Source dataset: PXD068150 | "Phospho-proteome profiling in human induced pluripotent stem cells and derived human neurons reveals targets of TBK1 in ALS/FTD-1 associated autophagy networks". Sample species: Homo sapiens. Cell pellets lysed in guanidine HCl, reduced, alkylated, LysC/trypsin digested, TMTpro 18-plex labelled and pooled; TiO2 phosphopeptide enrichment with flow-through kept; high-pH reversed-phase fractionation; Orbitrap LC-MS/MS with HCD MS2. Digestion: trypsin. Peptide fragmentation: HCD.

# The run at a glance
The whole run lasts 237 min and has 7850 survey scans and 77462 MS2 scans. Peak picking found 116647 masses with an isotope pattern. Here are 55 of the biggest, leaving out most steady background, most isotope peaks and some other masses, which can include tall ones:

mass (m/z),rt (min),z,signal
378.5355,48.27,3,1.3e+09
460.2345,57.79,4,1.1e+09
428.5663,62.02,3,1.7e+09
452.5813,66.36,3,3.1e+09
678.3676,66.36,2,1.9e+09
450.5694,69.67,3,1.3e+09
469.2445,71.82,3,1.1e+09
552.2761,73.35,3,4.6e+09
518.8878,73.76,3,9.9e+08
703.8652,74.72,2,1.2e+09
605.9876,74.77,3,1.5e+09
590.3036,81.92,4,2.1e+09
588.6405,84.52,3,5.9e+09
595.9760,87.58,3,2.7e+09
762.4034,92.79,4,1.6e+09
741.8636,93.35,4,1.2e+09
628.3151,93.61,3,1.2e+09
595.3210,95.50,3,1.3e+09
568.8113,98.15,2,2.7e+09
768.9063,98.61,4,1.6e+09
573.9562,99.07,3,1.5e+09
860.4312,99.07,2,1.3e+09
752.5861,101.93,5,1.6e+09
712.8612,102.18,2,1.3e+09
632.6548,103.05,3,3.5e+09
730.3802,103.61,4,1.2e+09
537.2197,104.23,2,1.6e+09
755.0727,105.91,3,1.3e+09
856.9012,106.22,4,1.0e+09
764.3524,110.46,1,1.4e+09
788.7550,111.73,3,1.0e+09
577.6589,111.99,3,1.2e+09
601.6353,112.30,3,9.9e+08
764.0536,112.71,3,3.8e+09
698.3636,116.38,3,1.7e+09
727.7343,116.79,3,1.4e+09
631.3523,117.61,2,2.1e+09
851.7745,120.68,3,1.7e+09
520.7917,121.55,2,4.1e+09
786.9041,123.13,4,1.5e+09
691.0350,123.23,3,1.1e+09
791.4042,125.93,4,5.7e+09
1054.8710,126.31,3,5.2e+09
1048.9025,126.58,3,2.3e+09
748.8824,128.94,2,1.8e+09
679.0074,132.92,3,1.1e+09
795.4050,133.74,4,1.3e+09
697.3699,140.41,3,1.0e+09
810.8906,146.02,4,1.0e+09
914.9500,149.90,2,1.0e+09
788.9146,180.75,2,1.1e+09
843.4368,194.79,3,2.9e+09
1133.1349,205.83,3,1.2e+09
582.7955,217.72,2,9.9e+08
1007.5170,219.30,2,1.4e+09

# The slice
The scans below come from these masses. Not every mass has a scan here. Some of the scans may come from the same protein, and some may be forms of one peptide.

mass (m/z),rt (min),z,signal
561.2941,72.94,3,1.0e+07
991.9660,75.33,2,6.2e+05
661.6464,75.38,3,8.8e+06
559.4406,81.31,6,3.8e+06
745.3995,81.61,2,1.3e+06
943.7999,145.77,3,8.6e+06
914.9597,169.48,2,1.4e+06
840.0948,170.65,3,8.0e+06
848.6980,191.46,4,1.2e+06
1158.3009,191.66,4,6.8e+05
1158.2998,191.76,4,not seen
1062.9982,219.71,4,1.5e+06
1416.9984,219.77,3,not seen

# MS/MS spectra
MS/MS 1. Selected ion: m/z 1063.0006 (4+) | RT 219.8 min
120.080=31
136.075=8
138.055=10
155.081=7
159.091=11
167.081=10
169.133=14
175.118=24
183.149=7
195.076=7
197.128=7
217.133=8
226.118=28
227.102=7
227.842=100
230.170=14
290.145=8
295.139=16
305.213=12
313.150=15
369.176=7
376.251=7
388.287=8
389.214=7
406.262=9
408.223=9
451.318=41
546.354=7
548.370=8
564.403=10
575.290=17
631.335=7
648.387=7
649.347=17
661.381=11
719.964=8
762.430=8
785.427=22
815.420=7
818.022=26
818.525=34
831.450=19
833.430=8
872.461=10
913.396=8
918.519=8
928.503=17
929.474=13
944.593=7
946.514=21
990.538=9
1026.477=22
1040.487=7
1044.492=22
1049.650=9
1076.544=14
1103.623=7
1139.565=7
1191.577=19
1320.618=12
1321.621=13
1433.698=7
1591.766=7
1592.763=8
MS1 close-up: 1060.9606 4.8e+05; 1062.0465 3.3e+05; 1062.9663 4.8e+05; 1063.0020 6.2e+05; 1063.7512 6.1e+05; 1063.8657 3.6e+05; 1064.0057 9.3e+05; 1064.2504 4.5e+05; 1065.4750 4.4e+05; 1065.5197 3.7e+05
Fragment matches: 120.08: imm. F | 159.09: imm. W | 175.12: y1 | 290.15: y2 | 295.14: PQS-H2O internal | 305.21: tag ion | 313.15: PQS internal | 389.21: y3 | 575.29: y4 | 649.35: b4-H3PO4 | 785.43: y6 | 833.43: b6-H3PO4 | 872.46: y7 | 913.40: b6-H2O | 929.47: y8 | 946.51: b7-H3PO4 | 1026.48: b7-H2O | 1044.49: b7 | 1076.54: y9 | 1191.58: y10 | 1320.62: y11 | 1321.62: y11 iso1 | 1433.70: y12 | 1591.77: y14 | 1592.76: y14 iso1
Peptide: [+304.2071]-SSS[+79.9663]TPSIPQSLAEN[+0.9840]GLEPFSQDGTLEDFGSPIWVDR [likely]; alternatively [+304.2071]-SSST[+79.9663]PSIPQSLAENGLEPFSQDGTLEDFGSPIWVDR with an M+1 precursor [unlikely]
Source protein: Rho guanine nucleotide exchange factor TIAM1 (TIAM1, Q13009), if the peptide is right

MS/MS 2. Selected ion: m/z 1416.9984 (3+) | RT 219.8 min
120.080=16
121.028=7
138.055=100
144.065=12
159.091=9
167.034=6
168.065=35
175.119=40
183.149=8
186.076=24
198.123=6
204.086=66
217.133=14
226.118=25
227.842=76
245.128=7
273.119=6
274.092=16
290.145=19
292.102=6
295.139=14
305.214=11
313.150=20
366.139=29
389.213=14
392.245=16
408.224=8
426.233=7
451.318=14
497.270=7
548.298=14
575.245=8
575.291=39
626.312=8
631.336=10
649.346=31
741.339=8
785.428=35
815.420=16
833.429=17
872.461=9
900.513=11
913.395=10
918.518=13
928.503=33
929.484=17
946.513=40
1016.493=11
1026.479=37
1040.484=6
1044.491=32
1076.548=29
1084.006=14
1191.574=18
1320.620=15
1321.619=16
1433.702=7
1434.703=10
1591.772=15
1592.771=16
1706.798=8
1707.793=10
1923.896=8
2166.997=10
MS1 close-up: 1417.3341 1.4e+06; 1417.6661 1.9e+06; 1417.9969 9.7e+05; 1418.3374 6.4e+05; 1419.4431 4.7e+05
Fragment matches: 120.08: imm. F | 159.09: imm. W | 175.12: y1 | 198.12: PQ-CO internal | 217.13: PF-CO internal | 226.12: PQ internal | 245.13: PF internal | 273.12: y2-NH3 | 290.15: y2 | 295.14: PQS-H2O internal | 305.21: tag ion | 313.15: PQS internal | 389.21: y3 | 392.25: b1 | 426.23: SIPQ internal | 497.27: PQSLA internal | 548.30: b3-H3PO4 | 575.29: y4 | 626.31: PQSLAE internal | 649.35: b4-H3PO4 | 785.43: y6 | 833.43: b6-H3PO4 | 872.46: y7 | 913.40: b6-H2O | 929.48: y8 | 946.51: b7-H3PO4 | 1016.49: a7 | 1026.48: b7-H2O | 1044.49: b7 | 1076.55: y9 | 1084.01: y19++ | 1191.57: y10 | 1320.62: y11 | 1321.62: y11 iso1 | 1433.70: y12 | 1434.70: y12 iso1 | 1591.77: y14 | 1592.77: y14 iso1 | 1706.80: y15 | 1707.79: y15 iso1 | 2167.00: y19
Peptide: [+304.2071]-SSS[+79.9663]TPSIPQSLAENGLEPFSQ[+0.9840]DGTLEDFGSPIWVDR [likely]; alternatively [+304.2071]-SSS[+79.9663]TPSIPQSLAEN[+0.9840]GLEPFSQDGTLEDFGSPIWVDR [unlikely]
Source protein: Rho guanine nucleotide exchange factor TIAM1 (TIAM1, Q13009)

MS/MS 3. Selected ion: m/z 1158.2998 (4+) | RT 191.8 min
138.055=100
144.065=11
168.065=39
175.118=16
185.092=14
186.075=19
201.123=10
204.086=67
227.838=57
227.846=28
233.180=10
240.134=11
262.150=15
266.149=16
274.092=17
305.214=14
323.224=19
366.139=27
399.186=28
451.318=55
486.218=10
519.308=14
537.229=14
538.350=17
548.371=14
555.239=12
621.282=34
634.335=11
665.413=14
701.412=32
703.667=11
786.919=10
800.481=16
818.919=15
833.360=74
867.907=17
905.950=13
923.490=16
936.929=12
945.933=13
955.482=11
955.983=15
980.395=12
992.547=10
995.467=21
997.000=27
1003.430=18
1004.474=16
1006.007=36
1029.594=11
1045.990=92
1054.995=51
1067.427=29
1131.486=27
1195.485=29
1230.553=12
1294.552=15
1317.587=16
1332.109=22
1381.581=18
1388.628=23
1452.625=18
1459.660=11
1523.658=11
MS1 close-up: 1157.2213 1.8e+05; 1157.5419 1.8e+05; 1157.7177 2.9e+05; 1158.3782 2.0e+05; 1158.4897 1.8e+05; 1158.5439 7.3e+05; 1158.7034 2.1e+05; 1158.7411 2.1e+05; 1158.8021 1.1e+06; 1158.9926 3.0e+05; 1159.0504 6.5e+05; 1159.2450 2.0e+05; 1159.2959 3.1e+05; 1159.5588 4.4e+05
Fragment matches: 175.12: y1 | 185.09: PS internal | 201.12: VT internal | 262.15: y2 | 305.21: tag ion | 399.19: PSVD internal | 486.22: PSVDS internal | 519.31: b2 | 621.28: y5 | 818.92: b12-H3PO4++ | 833.36: y7 | 867.91: b12++ | 905.95: b14-H3PO4++ | 945.93: b14-H2O++ | 955.48: b15-H3PO4++ | 955.98: b15-H3PO4++ iso1 | 980.40: y8 | 992.55: b6 | 995.47: b15-H2O++ | 1003.43: y9-CH4SO | 1004.47: b15++ | 1006.01: b16-H3PO4++ | 1045.99: b16-H2O++ | 1055.00: b16++ | 1067.43: y9 | 1131.49: y10-CH4SO | 1195.49: y10 | 1230.55: y11-CH4SO | 1294.55: y11 | 1317.59: y12-CH4SO | 1332.11: b22-H2O++ | 1381.58: y12 | 1388.63: y13-CH4SO | 1452.63: y13 | 1459.66: y14-CH4SO | 1523.66: y14
Peptide: [+304.2071]-VDM[+15.9949]GLRPVS[+79.9663]YTDSSVTPSVDSSIVLTAASVQSM[+15.9949]PDTEESR [likely]; alternatively [+304.2071]-VDM[+15.9949]GLRPVSYT[+79.9663]DSSVTPSVDSSIVLTAASVQSM[+15.9949]PDTEESR [unlikely]
Same sequence; the site is what is uncertain.
Source protein: Rho guanine nucleotide exchange factor TIAM1 (TIAM1, Q13009)

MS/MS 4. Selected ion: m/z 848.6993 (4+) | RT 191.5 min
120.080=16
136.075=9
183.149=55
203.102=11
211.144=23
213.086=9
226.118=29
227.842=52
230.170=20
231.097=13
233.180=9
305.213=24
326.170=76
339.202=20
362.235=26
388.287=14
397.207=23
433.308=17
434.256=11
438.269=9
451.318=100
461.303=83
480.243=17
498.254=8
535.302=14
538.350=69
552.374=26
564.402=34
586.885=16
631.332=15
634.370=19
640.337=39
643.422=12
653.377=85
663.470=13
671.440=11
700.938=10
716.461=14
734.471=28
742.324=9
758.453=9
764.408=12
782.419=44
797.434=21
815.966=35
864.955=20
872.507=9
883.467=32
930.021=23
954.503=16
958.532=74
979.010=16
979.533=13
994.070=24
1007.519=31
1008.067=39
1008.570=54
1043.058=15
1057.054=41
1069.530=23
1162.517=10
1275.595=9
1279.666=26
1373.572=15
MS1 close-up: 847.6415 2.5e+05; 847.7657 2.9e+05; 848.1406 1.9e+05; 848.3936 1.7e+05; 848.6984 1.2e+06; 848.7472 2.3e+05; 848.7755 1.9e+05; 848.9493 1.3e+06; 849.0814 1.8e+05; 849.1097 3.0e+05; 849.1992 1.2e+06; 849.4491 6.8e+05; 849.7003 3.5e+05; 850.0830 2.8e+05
Fragment matches: none
Peptide: none found

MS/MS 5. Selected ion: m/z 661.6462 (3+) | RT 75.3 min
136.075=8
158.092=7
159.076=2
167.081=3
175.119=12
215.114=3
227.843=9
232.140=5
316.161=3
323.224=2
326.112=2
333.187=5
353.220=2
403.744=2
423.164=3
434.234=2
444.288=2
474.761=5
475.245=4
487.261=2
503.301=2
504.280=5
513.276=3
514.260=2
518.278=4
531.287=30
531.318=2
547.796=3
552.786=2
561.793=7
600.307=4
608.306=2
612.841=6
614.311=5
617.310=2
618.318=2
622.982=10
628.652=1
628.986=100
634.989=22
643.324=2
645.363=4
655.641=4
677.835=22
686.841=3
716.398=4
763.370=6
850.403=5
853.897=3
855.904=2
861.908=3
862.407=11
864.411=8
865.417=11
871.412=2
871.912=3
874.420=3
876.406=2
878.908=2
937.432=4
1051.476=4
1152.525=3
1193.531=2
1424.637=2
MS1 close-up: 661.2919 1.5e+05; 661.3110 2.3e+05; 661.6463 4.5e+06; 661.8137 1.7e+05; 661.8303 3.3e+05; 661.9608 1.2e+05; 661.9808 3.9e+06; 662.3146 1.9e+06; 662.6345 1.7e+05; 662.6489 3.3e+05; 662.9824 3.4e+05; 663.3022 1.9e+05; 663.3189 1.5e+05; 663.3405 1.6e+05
Fragment matches: 136.08: imm. Y | 158.09: y1-NH3 | 159.08: TG internal | 175.12: y1 | 215.11: y2-NH3 | 232.14: y2 | 316.16: y3-NH3 | 333.19: y3 | 434.23: y4 | 474.76: b6++ | 513.28: y5-H2O | 514.26: y5-NH3 | 518.28: b7++ | 531.29: y5 | 531.32: b2-NH3 | 552.79: b8-H2O++ | 561.79: b8++ | 600.31: y6-H3PO4 | 628.99: prec-H3PO4+++ | 643.32: b9++ | 645.36: b3-NH3 | 655.64: prec-H2O+++ | 677.84: b10-H3PO4++ | 716.40: b4-NH3 | 763.37: y7-H3PO4 | 850.40: y8-H3PO4 | 937.43: y9-H3PO4 | 1051.48: y10-H3PO4 | 1152.53: y11-H3PO4 | 1424.64: y14-H3PO4
Peptide: [+304.2071]-RSNATNSSYS[+79.9663]PTTGR [confident]
Source protein: Rho guanine nucleotide exchange factor TIAM1 (TIAM1, Q13009)

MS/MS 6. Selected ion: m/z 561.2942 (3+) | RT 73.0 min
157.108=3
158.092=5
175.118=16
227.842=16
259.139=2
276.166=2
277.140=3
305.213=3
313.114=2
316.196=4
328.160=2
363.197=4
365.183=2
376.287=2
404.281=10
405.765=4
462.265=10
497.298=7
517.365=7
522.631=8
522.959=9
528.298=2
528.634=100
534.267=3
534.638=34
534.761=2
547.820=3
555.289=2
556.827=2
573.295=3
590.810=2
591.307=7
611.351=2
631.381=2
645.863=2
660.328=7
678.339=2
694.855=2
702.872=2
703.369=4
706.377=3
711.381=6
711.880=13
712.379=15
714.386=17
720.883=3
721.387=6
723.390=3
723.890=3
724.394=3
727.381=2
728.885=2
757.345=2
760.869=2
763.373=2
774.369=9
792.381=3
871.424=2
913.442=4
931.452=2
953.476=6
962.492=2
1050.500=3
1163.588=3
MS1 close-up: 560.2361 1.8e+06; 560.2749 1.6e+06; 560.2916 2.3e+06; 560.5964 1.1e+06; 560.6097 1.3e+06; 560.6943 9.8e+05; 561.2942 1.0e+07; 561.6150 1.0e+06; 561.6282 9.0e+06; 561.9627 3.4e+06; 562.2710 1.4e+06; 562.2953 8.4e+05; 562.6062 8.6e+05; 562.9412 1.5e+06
Fragment matches: 157.11: y1-H2O | 158.09: y1-NH3 | 175.12: y1 | 259.14: y2-NH3 | 276.17: y2 | 305.21: tag ion | 363.20: y3 | 376.29: a1 | 404.28: b1 | 405.77: b4++ | 462.27: y4 | 497.30: b6-H3PO4++ | 517.37: b2 | 528.63: prec-H3PO4+++ | 534.27: y9-H3PO4++ | 555.29: prec-H2O+++ | 573.30: y5-H2O | 590.81: y10-H3PO4++ | 591.31: y5 | 611.35: b8-H3PO4++ | 660.33: y6-H3PO4 | 694.86: b9-H2O++ | 774.37: y7-H3PO4
Peptide: [+304.2071]-VIHRNS[+79.9663]EVSTR [confident]
Source protein: Rho guanine nucleotide exchange factor TIAM1 (TIAM1, Q13009)

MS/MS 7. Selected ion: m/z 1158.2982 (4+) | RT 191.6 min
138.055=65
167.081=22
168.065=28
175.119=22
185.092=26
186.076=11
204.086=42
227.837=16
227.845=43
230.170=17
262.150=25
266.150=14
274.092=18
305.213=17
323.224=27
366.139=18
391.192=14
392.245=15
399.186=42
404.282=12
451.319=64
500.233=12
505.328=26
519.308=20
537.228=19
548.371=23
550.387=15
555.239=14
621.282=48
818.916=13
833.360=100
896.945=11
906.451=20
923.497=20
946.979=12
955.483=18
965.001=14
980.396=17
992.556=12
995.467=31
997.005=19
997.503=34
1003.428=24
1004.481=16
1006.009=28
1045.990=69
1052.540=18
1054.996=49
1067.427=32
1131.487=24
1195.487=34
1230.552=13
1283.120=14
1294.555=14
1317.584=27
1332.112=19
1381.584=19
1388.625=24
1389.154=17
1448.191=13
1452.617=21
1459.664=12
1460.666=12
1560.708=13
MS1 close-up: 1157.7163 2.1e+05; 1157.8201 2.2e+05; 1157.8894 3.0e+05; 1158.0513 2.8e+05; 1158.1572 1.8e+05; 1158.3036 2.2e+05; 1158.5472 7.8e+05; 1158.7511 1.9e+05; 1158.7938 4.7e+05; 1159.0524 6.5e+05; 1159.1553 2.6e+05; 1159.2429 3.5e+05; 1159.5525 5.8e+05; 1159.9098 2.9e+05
Fragment matches: 167.08: PS-H2O internal | 175.12: y1 | 185.09: PS internal | 262.15: y2 | 305.21: tag ion | 391.19: y3 | 399.19: PSVD internal | 404.28: b1 | 519.31: b2 | 621.28: y5 | 818.92: b12-H3PO4++ | 833.36: y7 | 955.48: b15-H3PO4++ | 980.40: y8 | 992.56: b6 | 995.47: b15-H2O++ | 1003.43: y9-CH4SO | 1004.48: b15++ | 1006.01: b16-H3PO4++ | 1045.99: b16-H2O++ | 1055.00: b16++ | 1067.43: y9 | 1131.49: y10-CH4SO | 1195.49: y10 | 1230.55: y11-CH4SO | 1294.56: y11 | 1317.58: y12-CH4SO | 1332.11: b22-H2O++ | 1381.58: y12 | 1388.63: y13-CH4SO | 1389.15: b23-NH3++ | 1452.62: y13 | 1459.66: y14-CH4SO | 1460.67: y14-CH4SO iso1 | 1560.71: y15-CH4SO
Peptide: [+304.2071]-VDM[+15.9949]GLRPVS[+79.9663]YTDSSVTPSVDSSIVLTAASVQSM[+15.9949]PDTEESR [possible]; alternatively [+304.2071]-VDM[+15.9949]GLRPVSYT[+79.9663]DSSVTPSVDSSIVLTAASVQSM[+15.9949]PDTEESR [unlikely]; alternatively [+304.2071]-VDM[+15.9949]GLRPVSYTDS[+79.9663]SVTPSVDSSIVLTAASVQSM[+15.9949]PDTEESR [unlikely]; alternatively [+304.2071]-VDM[+15.9949]GLRPVSYTDSS[+79.9663]VTPSVDSSIVLTAASVQSM[+15.9949]PDTEESR [unlikely]
Same sequence; the site is what is uncertain.
Source protein: Rho guanine nucleotide exchange factor TIAM1 (TIAM1, Q13009)

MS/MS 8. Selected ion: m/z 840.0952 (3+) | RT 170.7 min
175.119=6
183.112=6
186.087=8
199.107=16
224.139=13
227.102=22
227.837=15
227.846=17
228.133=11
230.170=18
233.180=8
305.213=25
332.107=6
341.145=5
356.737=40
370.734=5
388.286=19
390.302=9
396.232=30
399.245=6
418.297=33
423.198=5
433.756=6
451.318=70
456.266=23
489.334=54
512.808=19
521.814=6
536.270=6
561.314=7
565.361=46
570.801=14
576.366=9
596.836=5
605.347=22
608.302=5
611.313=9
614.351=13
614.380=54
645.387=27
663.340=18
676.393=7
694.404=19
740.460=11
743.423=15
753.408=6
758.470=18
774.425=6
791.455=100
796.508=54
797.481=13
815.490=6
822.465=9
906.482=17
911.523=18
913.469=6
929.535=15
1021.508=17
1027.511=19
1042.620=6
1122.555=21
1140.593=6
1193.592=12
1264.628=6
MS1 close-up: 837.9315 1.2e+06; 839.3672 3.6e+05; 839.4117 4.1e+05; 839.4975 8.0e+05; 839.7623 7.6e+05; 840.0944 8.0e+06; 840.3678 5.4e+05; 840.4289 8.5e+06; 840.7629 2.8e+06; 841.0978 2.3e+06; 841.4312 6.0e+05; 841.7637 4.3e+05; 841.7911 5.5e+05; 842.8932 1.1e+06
Fragment matches: 186.09: NA internal | 199.11: PE-CO internal | 227.10: PE internal | 228.13: NL internal | 305.21: tag ion | 332.11: TDD internal | 341.15: PEN internal | 390.30: a1 | 396.23: y4++ | 418.30: b1 | 451.32: y1 | 489.33: b2 | 565.36: y2 | 576.37: b3 | 645.39: b4-H3PO4 | 676.39: y3-H2O | 694.40: y3 | 758.47: b5-H3PO4 | 774.43: y4-NH3 | 791.46: y4 | 815.49: b6-H3PO4 | 906.48: y5 | 913.47: b6 | 929.54: b7-H3PO4 | 1021.51: y6 | 1027.51: b7 | 1042.62: b8-H3PO4 | 1122.56: y7 | 1140.59: b8 | 1193.59: y8 | 1264.63: y9
Peptide: [+304.2071]-LASS[+79.9663]LGNLNAATDDPENK[+304.2071] [confident]
Source protein: Dual specificity protein phosphatase CDC14A (CDC14A, Q9UNH5)

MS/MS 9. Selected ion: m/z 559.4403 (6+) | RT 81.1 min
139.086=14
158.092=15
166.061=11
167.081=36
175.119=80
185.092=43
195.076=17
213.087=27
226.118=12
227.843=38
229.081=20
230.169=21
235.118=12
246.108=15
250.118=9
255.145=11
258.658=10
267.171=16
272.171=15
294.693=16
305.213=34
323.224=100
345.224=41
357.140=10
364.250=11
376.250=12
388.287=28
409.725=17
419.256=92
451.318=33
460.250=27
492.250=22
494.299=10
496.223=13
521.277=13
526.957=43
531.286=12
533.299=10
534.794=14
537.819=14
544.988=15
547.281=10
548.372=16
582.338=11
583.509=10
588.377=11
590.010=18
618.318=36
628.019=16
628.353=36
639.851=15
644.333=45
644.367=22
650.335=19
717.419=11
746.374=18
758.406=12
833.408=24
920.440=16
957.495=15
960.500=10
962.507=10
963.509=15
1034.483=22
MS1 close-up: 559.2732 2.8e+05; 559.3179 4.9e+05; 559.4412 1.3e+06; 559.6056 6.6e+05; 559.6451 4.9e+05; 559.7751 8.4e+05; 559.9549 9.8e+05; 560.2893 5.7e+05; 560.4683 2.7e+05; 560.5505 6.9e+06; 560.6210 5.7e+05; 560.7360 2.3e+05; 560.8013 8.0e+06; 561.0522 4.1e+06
Fragment matches: none
Peptide: unidentified

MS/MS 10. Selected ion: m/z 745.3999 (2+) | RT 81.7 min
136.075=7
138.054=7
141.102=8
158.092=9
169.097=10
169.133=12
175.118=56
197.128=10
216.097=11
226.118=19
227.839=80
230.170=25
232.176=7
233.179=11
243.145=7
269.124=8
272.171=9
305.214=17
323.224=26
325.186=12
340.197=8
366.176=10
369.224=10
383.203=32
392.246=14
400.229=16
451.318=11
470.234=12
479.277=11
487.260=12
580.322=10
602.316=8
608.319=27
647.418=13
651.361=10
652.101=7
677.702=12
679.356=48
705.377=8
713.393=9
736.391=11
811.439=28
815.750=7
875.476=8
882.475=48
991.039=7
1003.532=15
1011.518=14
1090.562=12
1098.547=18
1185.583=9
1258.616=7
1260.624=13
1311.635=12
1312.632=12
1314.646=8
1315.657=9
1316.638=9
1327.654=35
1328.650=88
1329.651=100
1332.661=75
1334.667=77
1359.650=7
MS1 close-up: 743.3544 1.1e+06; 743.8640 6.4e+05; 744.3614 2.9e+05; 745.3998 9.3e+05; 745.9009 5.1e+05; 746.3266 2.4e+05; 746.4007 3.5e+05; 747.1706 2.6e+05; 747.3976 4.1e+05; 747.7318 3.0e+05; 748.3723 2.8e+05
Fragment matches: 158.09: y1-NH3 | 175.12: y1 | 305.21: tag ion | 325.19: PVQ internal | 383.20: y3-NH3 | 392.25: b1 | 400.23: y3 | 470.23: y4-NH3 | 479.28: b2 | 487.26: y4 | 580.32: a3 | 608.32: b3 | 651.36: a4 | 679.36: b4 | 736.39: prec-H2O++ | 811.44: y7 | 875.48: b6 | 882.48: y8 | 1003.53: b7 | 1011.52: y9 | 1090.56: b8 | 1098.55: y10
Peptide: [+304.2071]-SSEAPVQSPQR [confident]
Source protein: Ankyrin repeat domain-containing protein 27 (ANKRD27, Q96NW4)

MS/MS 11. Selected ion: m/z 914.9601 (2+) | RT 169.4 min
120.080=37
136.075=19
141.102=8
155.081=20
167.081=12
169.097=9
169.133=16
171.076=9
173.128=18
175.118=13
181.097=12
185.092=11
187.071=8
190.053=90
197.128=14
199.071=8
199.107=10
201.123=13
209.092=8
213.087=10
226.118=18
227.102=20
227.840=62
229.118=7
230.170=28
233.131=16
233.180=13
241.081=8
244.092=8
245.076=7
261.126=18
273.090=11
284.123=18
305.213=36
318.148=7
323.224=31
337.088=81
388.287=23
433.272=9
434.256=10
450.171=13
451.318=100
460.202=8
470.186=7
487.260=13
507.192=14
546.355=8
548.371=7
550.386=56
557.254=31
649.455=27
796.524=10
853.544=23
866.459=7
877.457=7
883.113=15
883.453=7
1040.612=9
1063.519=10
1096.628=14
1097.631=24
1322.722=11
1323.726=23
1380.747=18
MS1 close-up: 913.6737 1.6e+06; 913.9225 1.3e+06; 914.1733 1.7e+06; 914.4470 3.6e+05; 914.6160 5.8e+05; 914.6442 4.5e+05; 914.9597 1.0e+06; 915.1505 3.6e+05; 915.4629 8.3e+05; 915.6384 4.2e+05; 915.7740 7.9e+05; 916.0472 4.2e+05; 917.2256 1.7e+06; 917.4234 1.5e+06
Fragment matches: 120.08: imm. F | 190.05: b1 | 244.09: EGG internal | 273.09: b2-CH4SO | 284.12: GPE internal | 305.21: tag ion | 318.15: M[+15.9949]LG internal | 337.09: b2 | 450.17: b3 | 451.32: y1 | 470.19: PEGGE internal | 507.19: b4 | 550.39: y2 | 649.46: y3 | 796.52: y4 | 853.54: y5 | 1096.63: y8 | 1322.72: y10
Peptide: [+42.0106]-M[+15.9949]M[+15.9949]LGPEGGEGFVVK[+304.2071] [confident]
Source protein: Heterogeneous nuclear ribonucleoprotein F (HNRNPF, P52597)

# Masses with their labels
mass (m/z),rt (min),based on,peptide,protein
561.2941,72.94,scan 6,[+304.2071]-VIHRNS[+79.9663]EVSTR,TIAM1
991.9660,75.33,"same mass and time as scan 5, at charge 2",[+304.2071]-RSNATNSSYS[+79.9663]PTTGR,TIAM1
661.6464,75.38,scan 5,[+304.2071]-RSNATNSSYS[+79.9663]PTTGR,TIAM1
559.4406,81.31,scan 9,no label,-
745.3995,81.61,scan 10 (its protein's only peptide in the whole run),[+304.2071]-SSEAPVQSPQR,ANKRD27 (rests on one peptide)
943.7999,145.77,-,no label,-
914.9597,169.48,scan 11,[+42.0106]-M[+15.9949]M[+15.9949]LGPEGGEGFVVK[+304.2071],HNRNPF
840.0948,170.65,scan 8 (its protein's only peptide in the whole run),[+304.2071]-LASS[+79.9663]LGNLNAATDDPENK[+304.2071],CDC14A (rests on one peptide)
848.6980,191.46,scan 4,no label,-
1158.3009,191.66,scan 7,[+304.2071]-VDM[+15.9949]GLRPVS[+79.9663]YTDSSVTPSVDSSIVLTAASVQSM[+15.9949]PDTEESR (site uncertain),TIAM1
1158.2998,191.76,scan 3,[+304.2071]-VDM[+15.9949]GLRPVS[+79.9663]YTDSSVTPSVDSSIVLTAASVQSM[+15.9949]PDTEESR (site uncertain),TIAM1
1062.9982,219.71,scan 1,[+304.2071]-SSS[+79.9663]TPSIPQSLAEN[+0.9840]GLEPFSQDGTLEDFGSPIWVDR (uncertain),"TIAM1, if the peptide is right"
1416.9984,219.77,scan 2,[+304.2071]-SSS[+79.9663]TPSIPQSLAENGLEPFSQ[+0.9840]DGTLEDFGSPIWVDR (uncertain),TIAM1

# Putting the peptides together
- Scans 2, 3, 5, 6 and 7: 4 peptides of Rho guanine nucleotide exchange factor TIAM1 (TIAM1, Q13009). These scans cover residues 47-133 and 349-363 of its 1591 residues. Scan 1 may belong here too.